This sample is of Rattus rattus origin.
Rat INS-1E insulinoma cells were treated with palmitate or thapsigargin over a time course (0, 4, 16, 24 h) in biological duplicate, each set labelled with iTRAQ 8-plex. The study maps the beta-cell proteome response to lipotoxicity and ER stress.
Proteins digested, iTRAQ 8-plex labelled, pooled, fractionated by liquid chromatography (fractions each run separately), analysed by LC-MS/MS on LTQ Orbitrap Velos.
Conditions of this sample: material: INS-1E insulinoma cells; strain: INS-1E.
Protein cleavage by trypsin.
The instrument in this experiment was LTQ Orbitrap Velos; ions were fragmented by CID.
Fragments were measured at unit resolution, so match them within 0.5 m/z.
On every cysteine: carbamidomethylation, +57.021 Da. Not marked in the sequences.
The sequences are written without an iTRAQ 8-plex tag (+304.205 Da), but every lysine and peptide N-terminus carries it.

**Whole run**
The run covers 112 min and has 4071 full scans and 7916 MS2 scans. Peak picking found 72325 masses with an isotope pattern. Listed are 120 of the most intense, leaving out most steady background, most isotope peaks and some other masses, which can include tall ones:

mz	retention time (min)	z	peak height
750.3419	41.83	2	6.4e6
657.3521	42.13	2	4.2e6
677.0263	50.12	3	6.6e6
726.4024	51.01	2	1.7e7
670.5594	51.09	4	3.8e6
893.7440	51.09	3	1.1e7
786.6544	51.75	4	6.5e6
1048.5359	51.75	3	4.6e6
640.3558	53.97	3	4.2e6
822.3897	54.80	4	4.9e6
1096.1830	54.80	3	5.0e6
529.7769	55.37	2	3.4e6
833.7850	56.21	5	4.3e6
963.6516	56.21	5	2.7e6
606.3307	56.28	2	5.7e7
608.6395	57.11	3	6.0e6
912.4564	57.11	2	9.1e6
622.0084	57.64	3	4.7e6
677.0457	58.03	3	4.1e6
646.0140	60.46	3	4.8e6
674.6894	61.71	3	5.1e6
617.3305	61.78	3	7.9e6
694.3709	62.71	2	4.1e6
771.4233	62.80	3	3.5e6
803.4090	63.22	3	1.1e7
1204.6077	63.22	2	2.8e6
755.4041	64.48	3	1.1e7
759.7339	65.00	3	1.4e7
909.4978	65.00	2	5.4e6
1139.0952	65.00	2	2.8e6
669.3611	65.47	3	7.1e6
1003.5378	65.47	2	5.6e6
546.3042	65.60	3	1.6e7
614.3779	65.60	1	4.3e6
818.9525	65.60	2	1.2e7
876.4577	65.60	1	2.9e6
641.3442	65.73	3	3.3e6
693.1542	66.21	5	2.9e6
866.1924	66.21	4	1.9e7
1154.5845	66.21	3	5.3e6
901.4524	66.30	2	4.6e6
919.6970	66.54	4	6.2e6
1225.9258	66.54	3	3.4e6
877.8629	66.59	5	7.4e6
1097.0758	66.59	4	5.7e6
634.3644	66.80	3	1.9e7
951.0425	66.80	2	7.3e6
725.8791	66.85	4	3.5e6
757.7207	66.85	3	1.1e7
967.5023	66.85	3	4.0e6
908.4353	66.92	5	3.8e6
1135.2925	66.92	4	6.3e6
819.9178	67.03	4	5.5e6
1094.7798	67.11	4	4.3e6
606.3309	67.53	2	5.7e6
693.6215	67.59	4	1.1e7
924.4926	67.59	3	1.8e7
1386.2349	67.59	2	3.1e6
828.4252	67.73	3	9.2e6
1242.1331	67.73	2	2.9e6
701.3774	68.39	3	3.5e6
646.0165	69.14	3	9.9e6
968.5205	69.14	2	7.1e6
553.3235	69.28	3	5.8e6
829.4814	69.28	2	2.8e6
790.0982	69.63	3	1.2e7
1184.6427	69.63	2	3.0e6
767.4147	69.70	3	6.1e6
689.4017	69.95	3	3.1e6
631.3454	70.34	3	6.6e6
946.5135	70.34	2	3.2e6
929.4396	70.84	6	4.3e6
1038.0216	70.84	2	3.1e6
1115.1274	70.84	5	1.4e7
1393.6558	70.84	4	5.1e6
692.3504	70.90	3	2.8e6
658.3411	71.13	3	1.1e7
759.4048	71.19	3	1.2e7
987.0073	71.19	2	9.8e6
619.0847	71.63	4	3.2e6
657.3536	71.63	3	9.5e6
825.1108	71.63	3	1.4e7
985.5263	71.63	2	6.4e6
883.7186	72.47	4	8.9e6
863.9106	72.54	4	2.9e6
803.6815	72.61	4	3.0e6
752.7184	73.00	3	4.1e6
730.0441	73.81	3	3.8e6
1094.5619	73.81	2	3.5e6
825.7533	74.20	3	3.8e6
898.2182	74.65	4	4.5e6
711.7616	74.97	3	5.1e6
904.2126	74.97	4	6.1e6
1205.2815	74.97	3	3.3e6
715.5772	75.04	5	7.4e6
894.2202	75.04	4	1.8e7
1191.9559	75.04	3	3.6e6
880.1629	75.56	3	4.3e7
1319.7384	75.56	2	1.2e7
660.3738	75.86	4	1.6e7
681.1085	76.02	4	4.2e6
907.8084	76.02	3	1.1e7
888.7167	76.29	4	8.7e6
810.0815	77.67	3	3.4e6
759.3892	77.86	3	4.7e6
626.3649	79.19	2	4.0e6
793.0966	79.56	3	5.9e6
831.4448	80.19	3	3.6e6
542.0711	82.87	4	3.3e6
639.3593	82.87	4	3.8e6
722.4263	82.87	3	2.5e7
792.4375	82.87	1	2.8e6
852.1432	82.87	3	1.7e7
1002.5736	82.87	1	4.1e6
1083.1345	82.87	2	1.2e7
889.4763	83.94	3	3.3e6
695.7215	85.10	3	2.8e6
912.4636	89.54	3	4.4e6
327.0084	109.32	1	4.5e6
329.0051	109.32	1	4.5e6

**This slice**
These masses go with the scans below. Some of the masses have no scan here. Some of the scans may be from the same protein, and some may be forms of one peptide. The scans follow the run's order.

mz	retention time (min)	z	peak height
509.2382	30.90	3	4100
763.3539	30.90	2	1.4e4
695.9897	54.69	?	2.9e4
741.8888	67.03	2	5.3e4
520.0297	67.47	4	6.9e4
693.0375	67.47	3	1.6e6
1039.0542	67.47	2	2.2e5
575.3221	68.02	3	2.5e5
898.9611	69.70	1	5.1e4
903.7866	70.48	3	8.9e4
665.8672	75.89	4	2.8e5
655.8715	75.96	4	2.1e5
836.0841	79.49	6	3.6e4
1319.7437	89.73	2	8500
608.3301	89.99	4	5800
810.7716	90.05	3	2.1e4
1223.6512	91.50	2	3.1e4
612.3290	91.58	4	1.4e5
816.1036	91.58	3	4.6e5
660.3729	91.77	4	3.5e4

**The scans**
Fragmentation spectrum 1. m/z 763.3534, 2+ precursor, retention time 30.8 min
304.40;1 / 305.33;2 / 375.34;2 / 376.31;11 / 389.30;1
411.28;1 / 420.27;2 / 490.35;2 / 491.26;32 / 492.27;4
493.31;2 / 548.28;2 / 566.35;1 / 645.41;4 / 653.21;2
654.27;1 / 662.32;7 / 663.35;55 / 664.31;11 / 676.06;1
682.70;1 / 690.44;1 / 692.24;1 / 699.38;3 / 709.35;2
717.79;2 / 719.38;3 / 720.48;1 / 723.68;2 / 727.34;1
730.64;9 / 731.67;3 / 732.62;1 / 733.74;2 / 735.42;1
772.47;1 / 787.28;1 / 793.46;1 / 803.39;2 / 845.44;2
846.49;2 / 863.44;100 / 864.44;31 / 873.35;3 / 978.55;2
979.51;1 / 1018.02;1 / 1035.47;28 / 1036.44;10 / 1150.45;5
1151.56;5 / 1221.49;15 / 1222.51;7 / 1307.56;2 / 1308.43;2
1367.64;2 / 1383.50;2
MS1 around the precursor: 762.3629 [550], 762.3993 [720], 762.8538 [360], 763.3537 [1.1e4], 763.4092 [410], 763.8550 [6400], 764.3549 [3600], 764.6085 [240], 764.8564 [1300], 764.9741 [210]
Annotated peaks:
ion	m/z
y(5)	653.21
y(7)	863.44
y(9)	1035.47
y(10)	1150.45
b(1)	376.31
b(2)	491.26
b(3)	548.28
b(4)	663.35
b(6)	873.35
b(4)-18	645.41
b(2) 13C	492.27
y(5) 13C	654.27
b(4) 13C	664.31
y(7) 13C	864.44
y(9) 13C	1036.44
y(10) 13C	1151.56
Proposed sequence: ADGDPLCSACR
Estimated confidence: very high, 99%
Source protein: E3 ubiquitin-protein ligase RNF187 (Rnf187, D3Z8N2, Rattus norvegicus)

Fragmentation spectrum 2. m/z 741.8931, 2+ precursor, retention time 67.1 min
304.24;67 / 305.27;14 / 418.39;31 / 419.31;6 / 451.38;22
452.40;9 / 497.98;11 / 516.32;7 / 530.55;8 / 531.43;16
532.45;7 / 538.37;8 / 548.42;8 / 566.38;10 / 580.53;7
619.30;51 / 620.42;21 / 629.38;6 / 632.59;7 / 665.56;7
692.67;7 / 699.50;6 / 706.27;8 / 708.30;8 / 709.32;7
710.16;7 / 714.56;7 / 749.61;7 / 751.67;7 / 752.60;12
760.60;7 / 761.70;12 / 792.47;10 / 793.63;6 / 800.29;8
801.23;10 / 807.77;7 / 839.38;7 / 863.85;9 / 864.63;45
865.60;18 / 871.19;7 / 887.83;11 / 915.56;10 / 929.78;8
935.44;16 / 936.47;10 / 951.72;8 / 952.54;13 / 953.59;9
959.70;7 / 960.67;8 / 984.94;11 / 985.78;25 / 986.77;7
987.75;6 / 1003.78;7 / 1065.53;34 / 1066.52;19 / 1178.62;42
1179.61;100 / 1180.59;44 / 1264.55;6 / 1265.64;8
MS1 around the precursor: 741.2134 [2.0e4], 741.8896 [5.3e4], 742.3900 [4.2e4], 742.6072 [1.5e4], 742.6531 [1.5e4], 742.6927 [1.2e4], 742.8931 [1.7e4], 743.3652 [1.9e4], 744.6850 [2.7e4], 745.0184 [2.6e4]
Annotated peaks:
ion	m/z
y(2)	304.24
y(5)	619.30
y(7)	952.54
y(8)	1065.53
b(1)	418.39
b(2)	531.43
b(3)	749.61
b(4)	864.63
b(7)	1179.61
y(7)-17	935.44
y(5) 13C	620.42
b(4) 13C	865.60
y(7)-17 13C	936.47
y(7) 13C	953.59
y(8) 13C	1066.52
b(7) 13C	1180.59
Proposed sequence: LIW(diox)DSLDER
Estimated confidence: high, 90%
Source protein: Dystonin (Dst, A0A8I5ZQD4, Rattus norvegicus)

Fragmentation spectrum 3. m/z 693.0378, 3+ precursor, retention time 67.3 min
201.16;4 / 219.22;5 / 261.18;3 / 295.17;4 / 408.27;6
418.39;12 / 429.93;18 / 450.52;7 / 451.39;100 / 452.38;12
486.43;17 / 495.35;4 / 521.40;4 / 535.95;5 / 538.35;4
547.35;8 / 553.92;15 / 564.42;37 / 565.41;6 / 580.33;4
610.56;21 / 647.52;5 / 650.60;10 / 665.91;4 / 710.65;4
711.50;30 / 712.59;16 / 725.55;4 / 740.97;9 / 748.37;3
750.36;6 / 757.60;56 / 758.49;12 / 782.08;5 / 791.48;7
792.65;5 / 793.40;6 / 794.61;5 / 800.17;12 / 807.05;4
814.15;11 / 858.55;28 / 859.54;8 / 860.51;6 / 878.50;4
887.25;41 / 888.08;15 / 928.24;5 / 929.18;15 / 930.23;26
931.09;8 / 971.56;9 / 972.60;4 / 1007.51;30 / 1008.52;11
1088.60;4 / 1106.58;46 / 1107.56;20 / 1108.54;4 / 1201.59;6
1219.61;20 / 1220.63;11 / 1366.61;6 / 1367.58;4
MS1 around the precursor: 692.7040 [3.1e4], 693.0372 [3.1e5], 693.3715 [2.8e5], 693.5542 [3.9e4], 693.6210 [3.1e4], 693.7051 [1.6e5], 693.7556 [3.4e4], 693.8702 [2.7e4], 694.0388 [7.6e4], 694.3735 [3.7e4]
Annotated peaks:
ion	m/z
y(1)	451.39
y(2)	564.42
y(3)	711.50
y(4)	858.55
y(4)^2	429.93
y(5)	971.56
y(5)^2	486.43
y(6)^2	535.95
b(1)	418.39
b(2)	547.35
b(4)	791.48
b(5)	878.50
b(6)	1007.51
b(7)	1106.58
b(7)^2	553.92
b(8)	1219.61
b(8)^2	610.56
b(9)	1366.61
b(10)^2	757.60
b(11)^2	814.15
b(6)-18^2	495.35
b(7)-18	1088.60
b(8)-18	1201.59
b(10)-18^2	748.37
y(1) 13C	452.38
y(2) 13C	565.41
y(3) 13C	712.59
y(4) 13C	859.54
y(5) 13C	972.60
b(6) 13C	1008.52
b(7) 13C	1107.56
b(8) 13C	1220.63
b(9) 13C	1367.58
Proposed sequence: IEEDSEVLM(ox)M(ox)IK
Estimated confidence: very high, 99%
Source protein: Protein CutA (Cuta, Q6MGD0, Rattus norvegicus)

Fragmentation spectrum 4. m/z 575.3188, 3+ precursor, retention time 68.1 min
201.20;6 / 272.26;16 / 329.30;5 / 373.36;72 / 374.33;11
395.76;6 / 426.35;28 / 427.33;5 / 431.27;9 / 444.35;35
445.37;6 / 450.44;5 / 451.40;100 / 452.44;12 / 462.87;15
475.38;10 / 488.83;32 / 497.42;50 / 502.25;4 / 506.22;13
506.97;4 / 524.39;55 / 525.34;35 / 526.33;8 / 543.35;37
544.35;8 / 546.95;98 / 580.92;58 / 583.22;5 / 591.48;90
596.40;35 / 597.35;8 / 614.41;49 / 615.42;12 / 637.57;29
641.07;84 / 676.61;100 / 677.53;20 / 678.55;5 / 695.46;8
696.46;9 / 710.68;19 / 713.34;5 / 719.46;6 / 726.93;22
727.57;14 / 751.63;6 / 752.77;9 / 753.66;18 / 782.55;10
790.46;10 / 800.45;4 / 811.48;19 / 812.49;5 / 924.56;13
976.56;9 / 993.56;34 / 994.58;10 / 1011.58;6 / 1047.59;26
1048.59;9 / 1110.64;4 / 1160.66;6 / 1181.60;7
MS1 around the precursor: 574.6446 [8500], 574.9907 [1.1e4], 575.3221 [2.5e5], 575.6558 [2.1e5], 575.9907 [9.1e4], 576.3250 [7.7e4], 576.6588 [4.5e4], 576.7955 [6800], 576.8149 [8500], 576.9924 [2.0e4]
Annotated peaks:
ion	m/z
y(2)	272.26
y(3)	373.36
y(4)	444.35
y(5)	543.35
y(6)	614.41
y(8)	800.45
b(3)	696.46
b(4)	811.48
b(5)	924.56
b(5)^2	462.87
b(6)	1011.58
b(7)	1110.64
b(8)	1181.60
b(8)^2	591.48
b(9)^2	641.07
b(10)^2	676.61
b(11)^2	726.93
y(4)-18	426.35
y(7)-18	695.46
y(8)-18	782.55
b(6)-18	993.56
b(6)-18^2	497.42
b(7)-18^2	546.95
y(3) 13C	374.33
y(4) 13C	445.37
y(5) 13C	544.35
y(6) 13C	615.42
b(4) 13C	812.49
b(6)-18 13C	994.58
Proposed sequence: DYIDISVAVATPR
Estimated confidence: very high, 99%
Source protein: Dihydrolipoyllysine-residue succinyltransferase component of 2-oxoglutarate dehydrogenase complex, mitochondrial (Dlst, Q01205, Rattus norvegicus)

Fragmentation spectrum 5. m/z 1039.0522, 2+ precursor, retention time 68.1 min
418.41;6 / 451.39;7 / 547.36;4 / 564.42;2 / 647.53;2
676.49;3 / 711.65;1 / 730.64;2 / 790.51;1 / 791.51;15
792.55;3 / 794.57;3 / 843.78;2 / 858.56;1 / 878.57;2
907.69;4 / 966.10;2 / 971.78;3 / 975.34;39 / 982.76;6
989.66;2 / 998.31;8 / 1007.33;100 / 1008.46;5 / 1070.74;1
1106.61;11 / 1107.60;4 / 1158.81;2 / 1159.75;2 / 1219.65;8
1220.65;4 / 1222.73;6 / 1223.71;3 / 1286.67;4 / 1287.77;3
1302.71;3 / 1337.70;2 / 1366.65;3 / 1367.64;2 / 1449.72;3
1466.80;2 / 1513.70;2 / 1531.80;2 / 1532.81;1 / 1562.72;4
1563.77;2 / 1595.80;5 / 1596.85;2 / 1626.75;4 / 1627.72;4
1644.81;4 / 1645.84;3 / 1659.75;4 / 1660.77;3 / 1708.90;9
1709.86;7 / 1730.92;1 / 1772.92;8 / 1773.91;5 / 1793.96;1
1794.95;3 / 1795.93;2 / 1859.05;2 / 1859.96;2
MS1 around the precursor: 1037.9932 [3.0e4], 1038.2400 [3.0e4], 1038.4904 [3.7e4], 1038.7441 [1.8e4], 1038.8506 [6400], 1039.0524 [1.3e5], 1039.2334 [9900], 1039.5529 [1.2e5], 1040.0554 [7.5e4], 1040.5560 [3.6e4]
Same neutral mass as scan 3, in a different charge state. Shared peaks include scan 3's b(6), b(7), b(8), b(9), y(1), y(2), y(4) and y(5).
Annotated peaks:
ion	m/z
y(1)	451.39
y(2)	564.42
y(4)	858.56
y(5)	971.78
y(8)	1286.67
y(11)	1659.75
b(1)	418.41
b(3)	676.49
b(4)	791.51
b(6)	1007.33
b(7)	1106.61
b(8)	1219.65
b(9)	1366.65
b(11)	1626.75
b(6)-18	989.66
b(4) 13C	792.55
b(6) 13C	1008.46
b(7) 13C	1107.60
b(8) 13C	1220.65
y(8) 13C	1287.77
b(9) 13C	1367.64
b(11) 13C	1627.72
y(11) 13C	1660.77
Proposed sequence: IEEDSEVLM(ox)M(ox)IK
Estimated confidence: very high, 99%
Source protein: Protein CutA (Cuta, Q6MGD0, Rattus norvegicus)

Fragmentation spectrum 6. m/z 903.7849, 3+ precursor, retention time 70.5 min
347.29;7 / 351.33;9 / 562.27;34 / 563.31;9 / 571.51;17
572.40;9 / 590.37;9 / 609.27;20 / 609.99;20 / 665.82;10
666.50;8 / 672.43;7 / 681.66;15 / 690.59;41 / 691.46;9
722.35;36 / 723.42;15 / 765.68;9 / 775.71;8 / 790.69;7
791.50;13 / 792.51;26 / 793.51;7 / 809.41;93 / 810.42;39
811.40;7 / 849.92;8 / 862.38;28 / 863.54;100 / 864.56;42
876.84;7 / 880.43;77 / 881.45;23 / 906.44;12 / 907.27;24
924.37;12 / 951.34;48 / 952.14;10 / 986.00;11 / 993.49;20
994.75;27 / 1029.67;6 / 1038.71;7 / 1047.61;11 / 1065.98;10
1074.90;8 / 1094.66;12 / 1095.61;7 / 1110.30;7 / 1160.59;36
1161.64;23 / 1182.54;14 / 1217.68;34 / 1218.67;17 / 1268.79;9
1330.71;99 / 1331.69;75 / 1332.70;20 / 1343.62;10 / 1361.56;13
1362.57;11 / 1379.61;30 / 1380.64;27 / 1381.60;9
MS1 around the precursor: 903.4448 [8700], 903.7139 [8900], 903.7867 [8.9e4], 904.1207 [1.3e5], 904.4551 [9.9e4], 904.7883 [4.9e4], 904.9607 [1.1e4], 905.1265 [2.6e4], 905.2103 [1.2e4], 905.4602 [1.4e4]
Annotated peaks:
ion	m/z
y(3)	347.29
y(5)	562.27
y(6)	722.35
y(7)	809.41
y(8)	880.43
y(9)	993.49
y(10)	1094.66
y(13)	1379.61
y(13)^2	690.59
y(15)^2	775.71
y(18)^2	924.37
b(3)	590.37
b(4)	792.51
b(5)	863.54
b(7)	1047.61
b(8)	1160.59
b(9)	1217.68
b(10)	1330.71
b(16)^2	951.34
b(17)^2	994.75
b(18)^2	1074.90
y(8)-18	862.38
b(7)-18	1029.67
b(14)-18^2	849.92
y(5) 13C	563.31
y(6) 13C	723.42
b(4) 13C	793.51
y(7) 13C	810.42
b(5) 13C	864.56
y(8) 13C	881.45
y(10) 13C	1095.61
b(8) 13C	1161.64
b(9) 13C	1218.67
b(10) 13C	1331.69
y(13) 13C	1380.64
Proposed sequence: DVAW(ox)APSIGLPTSTIASCSQDGR
Estimated confidence: moderate, 70%
Source protein: Protein SEC13 homolog (Sec13, Q5XFW8, Rattus norvegicus), if the peptide is right

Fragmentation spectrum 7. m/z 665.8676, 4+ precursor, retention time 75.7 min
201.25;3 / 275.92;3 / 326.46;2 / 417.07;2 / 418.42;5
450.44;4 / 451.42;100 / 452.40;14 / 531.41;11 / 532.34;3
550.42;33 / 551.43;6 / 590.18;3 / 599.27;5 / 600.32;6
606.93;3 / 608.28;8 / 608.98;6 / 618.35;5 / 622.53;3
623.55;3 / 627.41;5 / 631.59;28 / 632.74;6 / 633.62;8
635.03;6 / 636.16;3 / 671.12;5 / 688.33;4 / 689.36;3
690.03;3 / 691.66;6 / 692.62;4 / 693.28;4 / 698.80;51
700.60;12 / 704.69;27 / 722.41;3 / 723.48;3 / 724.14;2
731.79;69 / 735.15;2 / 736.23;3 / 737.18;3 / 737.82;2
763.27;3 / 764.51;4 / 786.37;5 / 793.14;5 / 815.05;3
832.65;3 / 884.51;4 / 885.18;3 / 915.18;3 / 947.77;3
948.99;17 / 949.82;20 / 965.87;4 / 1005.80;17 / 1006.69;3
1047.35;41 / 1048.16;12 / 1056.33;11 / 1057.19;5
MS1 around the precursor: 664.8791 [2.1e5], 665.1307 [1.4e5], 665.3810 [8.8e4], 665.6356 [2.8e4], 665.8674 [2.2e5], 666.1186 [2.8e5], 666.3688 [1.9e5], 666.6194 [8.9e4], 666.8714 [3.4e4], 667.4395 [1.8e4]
Annotated peaks:
ion	m/z
y(1)	451.42
y(2)	550.42
y(4)	764.51
y(8)^2	608.28
y(10)^2	700.60
y(12)^2	793.14
y(14)^2	915.18
b(1)	418.42
b(2)	531.41
b(5)	832.65
b(6)	947.77
b(9)^2	631.59
b(14)^2	884.51
b(15)^2	948.99
b(16)^2	1005.80
b(17)^2	1056.33
b(17)-18^2	1047.35
y(1) 13C	452.40
b(2) 13C	532.34
y(2) 13C	551.43
Proposed sequence: LISLTDENALAGNEELTVK with a sodium ion in place of a proton (+21.982 Da) (unlocalised)
Estimated confidence: high, 90%
Source protein: Endoplasmin (Hsp90b1, Q66HD0, Rattus norvegicus)

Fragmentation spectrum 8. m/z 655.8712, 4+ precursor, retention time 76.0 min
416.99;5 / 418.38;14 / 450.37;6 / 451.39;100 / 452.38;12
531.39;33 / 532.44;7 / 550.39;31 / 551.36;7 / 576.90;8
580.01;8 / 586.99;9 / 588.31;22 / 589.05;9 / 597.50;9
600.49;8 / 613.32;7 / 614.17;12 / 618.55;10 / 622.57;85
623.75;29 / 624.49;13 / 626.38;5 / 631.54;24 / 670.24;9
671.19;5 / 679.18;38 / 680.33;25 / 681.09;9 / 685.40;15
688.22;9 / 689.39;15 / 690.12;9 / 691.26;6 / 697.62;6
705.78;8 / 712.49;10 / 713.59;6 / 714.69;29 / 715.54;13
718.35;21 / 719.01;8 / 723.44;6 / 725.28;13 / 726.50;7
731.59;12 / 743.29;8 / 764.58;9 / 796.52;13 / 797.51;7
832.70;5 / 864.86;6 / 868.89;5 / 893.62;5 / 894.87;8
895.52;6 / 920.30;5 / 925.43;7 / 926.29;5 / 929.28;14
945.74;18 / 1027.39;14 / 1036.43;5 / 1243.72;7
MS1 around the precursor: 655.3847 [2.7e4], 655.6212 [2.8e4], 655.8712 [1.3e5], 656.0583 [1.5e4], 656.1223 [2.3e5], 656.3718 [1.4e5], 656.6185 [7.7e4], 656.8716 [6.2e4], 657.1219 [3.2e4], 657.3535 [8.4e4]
Annotated peaks:
ion	m/z
y(1)	451.39
y(2)	550.39
y(4)	764.58
y(5)	893.62
y(8)^2	597.50
y(10)^2	689.39
y(11)^2	725.28
y(14)^2	894.87
y(15)^2	945.74
b(1)	418.38
b(2)	531.39
b(3)	618.55
b(4)	731.59
b(5)	832.70
b(9)	1243.72
b(9)^2	622.57
b(10)^2	679.18
b(11)^2	714.69
b(15)^2	929.28
b(3)-18	600.49
b(10)-18^2	670.24
b(17)-18^2	1027.39
y(1) 13C	452.38
y(2) 13C	551.36
Proposed sequence: LISLTD(-h2o)ENALAGNEELTVK
Estimated confidence: very low, 35%
Other contenders: LISLT(-h2o)DENALAGNEELTVK (very low, 20%); LISLTDE(-h2o)NALAGNEELTVK (very low, 15%); LIS(-h2o)LTDENALAGNEELTVK (very low, 5%)
Source protein: Endoplasmin (Hsp90b1, Q66HD0, Rattus norvegicus), if the peptide is right

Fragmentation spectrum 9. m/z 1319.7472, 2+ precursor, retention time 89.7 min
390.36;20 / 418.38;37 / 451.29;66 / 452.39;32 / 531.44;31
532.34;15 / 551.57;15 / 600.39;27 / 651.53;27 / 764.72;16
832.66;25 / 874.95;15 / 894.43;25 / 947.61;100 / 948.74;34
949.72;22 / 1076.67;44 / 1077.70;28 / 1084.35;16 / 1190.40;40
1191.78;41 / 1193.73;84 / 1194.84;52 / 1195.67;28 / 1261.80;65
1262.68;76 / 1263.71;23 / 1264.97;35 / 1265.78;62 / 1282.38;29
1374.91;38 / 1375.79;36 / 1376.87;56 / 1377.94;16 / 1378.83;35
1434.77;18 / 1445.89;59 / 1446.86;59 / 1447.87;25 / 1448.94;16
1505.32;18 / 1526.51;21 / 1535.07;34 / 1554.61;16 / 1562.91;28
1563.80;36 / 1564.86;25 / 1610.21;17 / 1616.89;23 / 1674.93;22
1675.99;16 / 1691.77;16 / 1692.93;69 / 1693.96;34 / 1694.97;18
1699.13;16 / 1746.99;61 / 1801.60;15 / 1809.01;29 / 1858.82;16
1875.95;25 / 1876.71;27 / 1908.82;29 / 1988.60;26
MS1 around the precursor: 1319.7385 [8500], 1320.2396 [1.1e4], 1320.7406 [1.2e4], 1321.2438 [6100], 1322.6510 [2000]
Relative to scan 7, this peptide measures about 21.96 Da lighter. Shared peaks include that scan's b(1), b(2), b(5), b(6), y(1) and y(4).
Annotated peaks:
ion	m/z
y(1)	451.29
y(3)	651.53
y(4)	764.72
y(8)	1193.73
y(12)	1562.91
b(1)	418.38
b(2)	531.44
b(5)	832.66
b(6)	947.61
b(7)	1076.67
b(9)	1261.80
b(10)	1374.91
b(11)	1445.89
b(13)	1616.89
y(13)-17	1674.93
b(3)-18	600.39
a(1)	390.36
b(6) 13C	948.74
b(7) 13C	1077.70
y(8) 13C	1194.84
b(10) 13C	1375.79
b(11) 13C	1446.86
y(13)-17 13C	1675.99
Proposed sequence: LISLTDENALAGNEELTVK
Estimated confidence: high, 90%
Source protein: Endoplasmin (Hsp90b1, Q66HD0, Rattus norvegicus)

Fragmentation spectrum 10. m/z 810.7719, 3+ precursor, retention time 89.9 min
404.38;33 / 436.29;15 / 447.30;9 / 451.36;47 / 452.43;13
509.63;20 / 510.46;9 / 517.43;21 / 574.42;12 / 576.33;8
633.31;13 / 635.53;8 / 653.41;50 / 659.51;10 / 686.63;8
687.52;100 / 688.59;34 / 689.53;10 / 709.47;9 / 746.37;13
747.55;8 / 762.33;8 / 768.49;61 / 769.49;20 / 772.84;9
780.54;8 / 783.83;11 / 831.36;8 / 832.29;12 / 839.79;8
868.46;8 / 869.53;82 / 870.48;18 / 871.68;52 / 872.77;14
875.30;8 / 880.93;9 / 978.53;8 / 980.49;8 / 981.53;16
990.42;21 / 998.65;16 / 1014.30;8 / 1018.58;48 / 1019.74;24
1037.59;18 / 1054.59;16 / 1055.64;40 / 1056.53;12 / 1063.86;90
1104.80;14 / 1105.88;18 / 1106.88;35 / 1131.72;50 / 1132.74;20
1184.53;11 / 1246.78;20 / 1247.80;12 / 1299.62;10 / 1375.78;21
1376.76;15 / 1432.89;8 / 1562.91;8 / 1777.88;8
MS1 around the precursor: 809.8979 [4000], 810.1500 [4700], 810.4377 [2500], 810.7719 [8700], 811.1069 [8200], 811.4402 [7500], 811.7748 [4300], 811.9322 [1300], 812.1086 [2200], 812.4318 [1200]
Annotated peaks:
ion	m/z
y(1)	451.36
y(2)	653.41
y(3)	768.49
y(4)	869.53
y(5)	998.65
y(6)	1055.64
y(7)	1184.53
y(8)	1299.62
y(10)^2	780.54
y(15)^2	1014.30
b(1)	404.38
b(2)	517.43
b(3)	574.42
b(4)	687.52
b(6)	871.68
b(7)	1018.58
b(8)	1131.72
b(9)	1246.78
b(10)	1375.78
b(11)	1432.89
b(13)^2	832.29
b(14)	1777.88
b(15)^2	990.42
y(2)-18	635.53
y(5)-18	980.49
y(6)-18	1037.59
a(4)	659.51
y(5)-17 or b(15)-18^2	981.53
y(1) 13C	452.43
y(3) 13C	769.49
y(4) 13C	870.48
b(7) 13C	1019.74
y(6) 13C	1056.53
b(8) 13C	1132.74
b(9) 13C	1247.80
b(10) 13C	1376.76
Proposed sequence: VLGILAM(ox)IDEGETDW(ox)K
Estimated confidence: high, 90%
Source protein: inorganic diphosphatase (Ppa1, Q499R7, Rattus norvegicus)

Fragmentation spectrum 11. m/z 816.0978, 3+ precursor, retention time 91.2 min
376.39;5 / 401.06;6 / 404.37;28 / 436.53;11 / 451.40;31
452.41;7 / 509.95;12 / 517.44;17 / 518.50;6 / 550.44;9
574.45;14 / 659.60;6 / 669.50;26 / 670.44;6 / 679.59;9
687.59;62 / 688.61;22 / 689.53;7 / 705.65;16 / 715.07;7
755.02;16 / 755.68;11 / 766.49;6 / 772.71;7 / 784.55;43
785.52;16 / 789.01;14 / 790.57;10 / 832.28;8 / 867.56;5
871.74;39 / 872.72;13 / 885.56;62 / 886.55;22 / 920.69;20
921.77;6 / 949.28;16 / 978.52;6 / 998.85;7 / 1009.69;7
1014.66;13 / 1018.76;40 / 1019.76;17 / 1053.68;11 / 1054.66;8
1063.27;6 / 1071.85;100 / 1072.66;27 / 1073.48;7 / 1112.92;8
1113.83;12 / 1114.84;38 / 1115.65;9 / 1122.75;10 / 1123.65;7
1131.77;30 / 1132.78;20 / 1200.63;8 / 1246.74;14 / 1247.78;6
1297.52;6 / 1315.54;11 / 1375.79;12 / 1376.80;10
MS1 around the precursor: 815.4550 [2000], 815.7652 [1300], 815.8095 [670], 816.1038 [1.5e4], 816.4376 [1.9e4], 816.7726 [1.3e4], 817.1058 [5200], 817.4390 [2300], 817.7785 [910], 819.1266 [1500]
Relative to scan 10, this peptide measures about 15.98 Da heavier. Shared peaks include that scan's b(4), b(6), b(7), b(8), b(9), b(10), b(13)^2 and y(1). Shifted by that mass, divided by the ion's charge: scan 10's b(15)^2 to 998.85, y(2) to 669.50, y(3) to 784.55, y(4) to 885.56, y(5) to 1014.66.
Annotated peaks:
ion	m/z
y(1)	451.40
y(2)	669.50
y(3)	784.55
y(4)	885.56
y(5)	1014.66
y(7)	1200.63
y(8)	1315.54
y(9)^2	715.07
b(1)	404.37
b(2)	517.44
b(3)	574.45
b(4)	687.59
b(6)	871.74
b(6)^2	436.53
b(7)	1018.76
b(7)^2	509.95
b(8)	1131.77
b(9)	1246.74
b(10)	1375.79
b(13)^2	832.28
b(15)^2	998.85
y(3)-18	766.49
y(4)-18	867.56
y(6)-18	1053.68
b(8)-18	1113.83
b(10)-18^2	679.59
a(1)	376.39
a(4)	659.60
y(1) 13C	452.41
b(2) 13C	518.50
y(2) 13C	670.44
y(3) 13C	785.52
b(6) 13C	872.72
y(4) 13C	886.55
b(7) 13C	1019.76
y(6)-18 13C	1054.66
b(8) 13C	1132.78
b(9) 13C	1247.78
b(10) 13C	1376.80
Proposed sequence: VLGILAM(ox)IDEGETDW(diox)K
Estimated confidence: high, 90%
Source protein: inorganic diphosphatase (Ppa1, Q499R7, Rattus norvegicus)

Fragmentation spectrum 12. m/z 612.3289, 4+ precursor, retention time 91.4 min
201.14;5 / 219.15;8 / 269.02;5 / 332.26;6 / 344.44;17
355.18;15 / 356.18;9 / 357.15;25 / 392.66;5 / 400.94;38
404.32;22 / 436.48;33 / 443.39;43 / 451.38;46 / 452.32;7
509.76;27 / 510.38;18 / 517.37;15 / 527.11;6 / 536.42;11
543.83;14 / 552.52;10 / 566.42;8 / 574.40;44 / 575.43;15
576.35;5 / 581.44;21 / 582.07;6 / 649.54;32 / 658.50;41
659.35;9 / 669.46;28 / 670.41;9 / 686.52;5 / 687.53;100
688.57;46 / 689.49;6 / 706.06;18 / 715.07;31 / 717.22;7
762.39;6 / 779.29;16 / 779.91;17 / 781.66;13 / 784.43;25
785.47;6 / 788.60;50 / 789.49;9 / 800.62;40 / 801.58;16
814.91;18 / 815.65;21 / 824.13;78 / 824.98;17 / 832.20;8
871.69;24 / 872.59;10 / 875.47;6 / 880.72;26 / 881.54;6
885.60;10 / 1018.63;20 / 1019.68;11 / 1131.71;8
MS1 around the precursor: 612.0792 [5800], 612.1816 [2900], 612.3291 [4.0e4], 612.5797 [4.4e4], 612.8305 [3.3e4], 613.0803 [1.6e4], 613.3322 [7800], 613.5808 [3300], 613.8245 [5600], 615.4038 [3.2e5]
The same neutral mass as scan 11, in a different charge state and at about the same time. Recurring here: that scan's b(7), b(8), b(13)^2, y(1), y(2), y(3), y(4) and y(9)^2.
Annotated peaks:
ion	m/z
y(1)	451.38
y(2)	669.46
y(3)	784.43
y(4)	885.60
y(4)^2	443.39
y(6)^2	536.42
y(8)^2	658.50
y(9)^2	715.07
y(10)^2	788.60
y(11)^2	824.13
b(1)	404.32
b(2)	517.37
b(3)	574.40
b(4)	687.53
b(4)^2	344.44
b(5)	800.62
b(5)^2	400.94
b(6)	871.69
b(6)^2	436.48
b(7)	1018.63
b(8)	1131.71
b(8)^2	566.42
b(11)^2	717.22
b(12)^2	781.66
b(13)^2	832.20
y(8)-18^2	649.54
y(9)-18^2	706.06
y(11)-18^2	814.91
y(12)^2 or b(14)-18^2	880.72
y(1) 13C	452.32
b(3) 13C	575.43
y(2) 13C	670.41
y(3) 13C	785.47
b(5) 13C	801.58
b(6) 13C	872.59
b(7) 13C	1019.68
Proposed sequence: VLGILAM(ox)IDEGETDW(diox)K
Estimated confidence: high, 90%
Source protein: inorganic diphosphatase (Ppa1, Q499R7, Rattus norvegicus)

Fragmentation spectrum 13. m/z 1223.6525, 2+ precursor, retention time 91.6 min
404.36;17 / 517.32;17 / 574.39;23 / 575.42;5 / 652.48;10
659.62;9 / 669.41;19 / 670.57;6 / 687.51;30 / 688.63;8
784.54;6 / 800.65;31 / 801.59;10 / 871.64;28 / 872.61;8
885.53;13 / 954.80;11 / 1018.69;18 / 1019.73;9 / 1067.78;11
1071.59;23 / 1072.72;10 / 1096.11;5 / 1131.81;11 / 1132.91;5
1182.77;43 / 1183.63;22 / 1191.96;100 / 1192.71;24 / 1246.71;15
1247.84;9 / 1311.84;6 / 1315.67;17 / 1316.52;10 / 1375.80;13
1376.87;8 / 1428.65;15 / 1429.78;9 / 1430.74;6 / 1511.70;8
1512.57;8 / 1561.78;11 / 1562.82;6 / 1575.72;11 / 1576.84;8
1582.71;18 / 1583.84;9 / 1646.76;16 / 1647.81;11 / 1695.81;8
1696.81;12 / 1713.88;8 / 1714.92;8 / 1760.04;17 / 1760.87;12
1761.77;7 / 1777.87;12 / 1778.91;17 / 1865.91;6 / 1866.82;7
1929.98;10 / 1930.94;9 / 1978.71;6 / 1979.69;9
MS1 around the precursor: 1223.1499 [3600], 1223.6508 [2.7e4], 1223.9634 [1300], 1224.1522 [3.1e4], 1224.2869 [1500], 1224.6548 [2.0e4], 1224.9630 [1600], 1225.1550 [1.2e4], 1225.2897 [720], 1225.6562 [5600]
The same neutral mass as scan 12, at another charge and at about the same time. Shared peaks include scan 12's b(4), b(5), b(6), b(7), b(8), y(2), y(3) and y(4).
Annotated peaks:
ion	m/z
y(2)	669.41
y(3)	784.54
y(4)	885.53
y(6)	1071.59
y(8)	1315.67
y(9)	1428.65
y(10)	1575.72
y(11)	1646.76
y(14)	1929.98
b(1)	404.36
b(2)	517.32
b(3)	574.39
b(4)	687.51
b(5)	800.65
b(6)	871.64
b(7)	1018.69
b(8)	1131.81
b(9)	1246.71
b(10)	1375.80
b(12)	1561.78
b(14)	1777.87
y(2)-17	652.48
b(14)-18 or y(12)	1760.04
b(3) 13C	575.42
y(2) 13C	670.57
b(4) 13C	688.63
b(5) 13C	801.59
b(6) 13C	872.61
b(7) 13C	1019.73
y(6) 13C	1072.72
b(8) 13C	1132.91
b(9) 13C	1247.84
y(8) 13C	1316.52
b(10) 13C	1376.87
y(9) 13C	1429.78
b(12) 13C	1562.82
y(10) 13C	1576.84
y(11) 13C	1647.81
y(14) 13C	1930.94
Proposed sequence: VLGILAM(ox)IDEGETDW(diox)K
Estimated confidence: high, 90%
Source protein: inorganic diphosphatase (Ppa1, Q499R7, Rattus norvegicus)

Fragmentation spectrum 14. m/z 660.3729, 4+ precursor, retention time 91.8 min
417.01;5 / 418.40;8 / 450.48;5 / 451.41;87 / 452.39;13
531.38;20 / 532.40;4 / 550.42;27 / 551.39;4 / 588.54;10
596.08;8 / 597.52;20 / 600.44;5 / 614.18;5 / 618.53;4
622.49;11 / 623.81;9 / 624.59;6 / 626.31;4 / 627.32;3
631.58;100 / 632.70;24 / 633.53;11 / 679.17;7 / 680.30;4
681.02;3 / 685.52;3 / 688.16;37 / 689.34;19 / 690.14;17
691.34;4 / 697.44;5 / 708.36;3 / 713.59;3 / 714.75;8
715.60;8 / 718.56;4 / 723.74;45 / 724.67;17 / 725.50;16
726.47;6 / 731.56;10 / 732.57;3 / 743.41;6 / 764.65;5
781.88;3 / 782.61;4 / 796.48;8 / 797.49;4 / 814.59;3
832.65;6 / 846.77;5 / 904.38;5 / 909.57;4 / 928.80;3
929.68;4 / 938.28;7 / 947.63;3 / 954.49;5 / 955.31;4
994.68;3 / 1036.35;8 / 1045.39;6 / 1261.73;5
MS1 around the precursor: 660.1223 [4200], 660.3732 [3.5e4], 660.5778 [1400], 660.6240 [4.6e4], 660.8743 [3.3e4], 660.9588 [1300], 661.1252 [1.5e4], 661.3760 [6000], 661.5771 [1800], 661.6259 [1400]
The same neutral mass as scan 9, at another charge, but 2 min later. Shared peaks include scan 9's b(1), b(2), b(5), b(6), b(9), y(1) and y(4).
Annotated peaks:
ion	m/z
y(1)	451.41
y(2)	550.42
y(4)	764.65
y(8)^2	597.52
y(15)^2	954.49
b(1)	418.40
b(2)	531.38
b(3)	618.53
b(4)	731.56
b(5)	832.65
b(6)	947.63
b(9)	1261.73
b(9)^2	631.58
b(10)^2	688.16
b(11)^2	723.74
b(16)^2	994.68
y(9)-18^2	623.81
b(3)-18	600.44
b(4)-18	713.59
b(5)-18	814.59
b(9)-18^2	622.49
b(11)-18^2	714.75
b(17)-18^2	1036.35
y(1) 13C	452.39
y(2) 13C	551.39
b(4) 13C	732.57
Proposed sequence: LISLTDENALAGNEELTVK
Estimated confidence: very high, 99%
Source protein: Endoplasmin (Hsp90b1, Q66HD0, Rattus norvegicus)

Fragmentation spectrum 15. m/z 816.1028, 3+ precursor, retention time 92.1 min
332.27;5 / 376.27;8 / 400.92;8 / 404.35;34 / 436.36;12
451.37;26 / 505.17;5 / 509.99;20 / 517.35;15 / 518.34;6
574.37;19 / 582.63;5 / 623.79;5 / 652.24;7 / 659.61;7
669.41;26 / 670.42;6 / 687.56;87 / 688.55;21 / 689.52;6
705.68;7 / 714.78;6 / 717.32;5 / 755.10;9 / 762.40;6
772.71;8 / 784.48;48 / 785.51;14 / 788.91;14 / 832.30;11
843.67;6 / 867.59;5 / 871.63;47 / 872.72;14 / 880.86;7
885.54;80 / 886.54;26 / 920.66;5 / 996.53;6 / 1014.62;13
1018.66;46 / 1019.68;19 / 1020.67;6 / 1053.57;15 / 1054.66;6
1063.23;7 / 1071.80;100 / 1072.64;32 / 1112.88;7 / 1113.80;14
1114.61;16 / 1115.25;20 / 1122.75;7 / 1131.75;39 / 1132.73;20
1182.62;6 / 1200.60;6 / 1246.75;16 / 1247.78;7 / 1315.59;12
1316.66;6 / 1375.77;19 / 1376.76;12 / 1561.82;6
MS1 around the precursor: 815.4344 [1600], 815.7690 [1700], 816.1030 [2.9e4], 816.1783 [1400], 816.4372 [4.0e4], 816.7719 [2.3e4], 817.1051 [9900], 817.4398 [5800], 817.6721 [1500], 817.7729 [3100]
The same neutral mass as scan 12, at another charge. Shared peaks include that scan's b(7), b(8), b(13)^2, y(1), y(2), y(3), y(4) and y(9)^2.
Annotated peaks:
ion	m/z
y(1)	451.37
y(2)	669.41
y(3)	784.48
y(4)	885.54
y(5)	1014.62
y(6)	1071.80
y(7)	1200.60
y(8)	1315.59
y(9)^2	714.78
b(1)	404.35
b(2)	517.35
b(3)	574.37
b(4)	687.56
b(5)^2	400.92
b(6)	871.63
b(6)^2	436.36
b(7)	1018.66
b(7)^2	509.99
b(8)	1131.75
b(9)	1246.75
b(10)	1375.77
b(12)	1561.82
b(13)^2	832.30
y(4)-18	867.59
y(5)-18	996.53
y(6)-18	1053.57
y(7)-18	1182.62
b(8)-18	1113.80
a(1)	376.27
a(6)	843.67
b(2) 13C	518.34
y(2) 13C	670.42
y(3) 13C	785.51
b(6) 13C	872.72
y(4) 13C	886.54
b(7) 13C	1019.68
y(6)-18 13C	1054.66
y(6) 13C	1072.64
b(8) 13C	1132.73
b(9) 13C	1247.78
y(8) 13C	1316.66
b(10) 13C	1376.76
Proposed sequence: VLGILAM(ox)IDEGETDW(diox)K
Estimated confidence: high, 90%
Source protein: inorganic diphosphatase (Ppa1, Q499R7, Rattus norvegicus)

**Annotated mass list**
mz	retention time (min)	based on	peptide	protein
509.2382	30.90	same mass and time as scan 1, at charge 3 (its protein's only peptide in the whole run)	ADGDPLCSACR	Rnf187 (rests on one peptide)
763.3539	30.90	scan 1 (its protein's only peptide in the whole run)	ADGDPLCSACR	Rnf187 (rests on one peptide)
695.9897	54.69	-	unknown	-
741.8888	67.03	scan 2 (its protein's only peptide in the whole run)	LIW(diox)DSLDER	Dst (rests on one peptide)
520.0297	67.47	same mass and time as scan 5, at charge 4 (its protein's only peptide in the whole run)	IEEDSEVLM(ox)M(ox)IK	Cuta (rests on one peptide)
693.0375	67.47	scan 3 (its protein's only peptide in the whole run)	IEEDSEVLM(ox)M(ox)IK	Cuta (rests on one peptide)
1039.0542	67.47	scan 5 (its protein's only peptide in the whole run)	IEEDSEVLM(ox)M(ox)IK	Cuta (rests on one peptide)
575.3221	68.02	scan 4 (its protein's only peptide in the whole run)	DYIDISVAVATPR	Dlst (rests on one peptide)
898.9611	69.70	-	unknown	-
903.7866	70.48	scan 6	DVAW(ox)APSIGLPTSTIASCSQDGR (uncertain)	Sec13, if the peptide is right
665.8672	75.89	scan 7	LISLTDENALAGNEELTVK and a sodium ion in place of a proton (+21.982 Da), position not fixed by the fragments	Hsp90b1
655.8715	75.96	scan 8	LISLTD(-h2o)ENALAGNEELTVK (only a guess)	Hsp90b1, if the peptide is right
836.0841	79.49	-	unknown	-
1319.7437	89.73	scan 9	LISLTDENALAGNEELTVK	Hsp90b1
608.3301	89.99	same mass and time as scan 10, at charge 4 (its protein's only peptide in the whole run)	VLGILAM(ox)IDEGETDW(ox)K	Ppa1 (rests on one peptide)
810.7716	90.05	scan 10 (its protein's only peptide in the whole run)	VLGILAM(ox)IDEGETDW(ox)K	Ppa1 (rests on one peptide)
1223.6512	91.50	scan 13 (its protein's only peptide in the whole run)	VLGILAM(ox)IDEGETDW(diox)K	Ppa1 (rests on one peptide)
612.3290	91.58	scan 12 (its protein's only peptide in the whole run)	VLGILAM(ox)IDEGETDW(diox)K	Ppa1 (rests on one peptide)
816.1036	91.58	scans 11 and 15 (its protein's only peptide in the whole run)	VLGILAM(ox)IDEGETDW(diox)K	Ppa1 (rests on one peptide)
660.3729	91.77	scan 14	LISLTDENALAGNEELTVK	Hsp90b1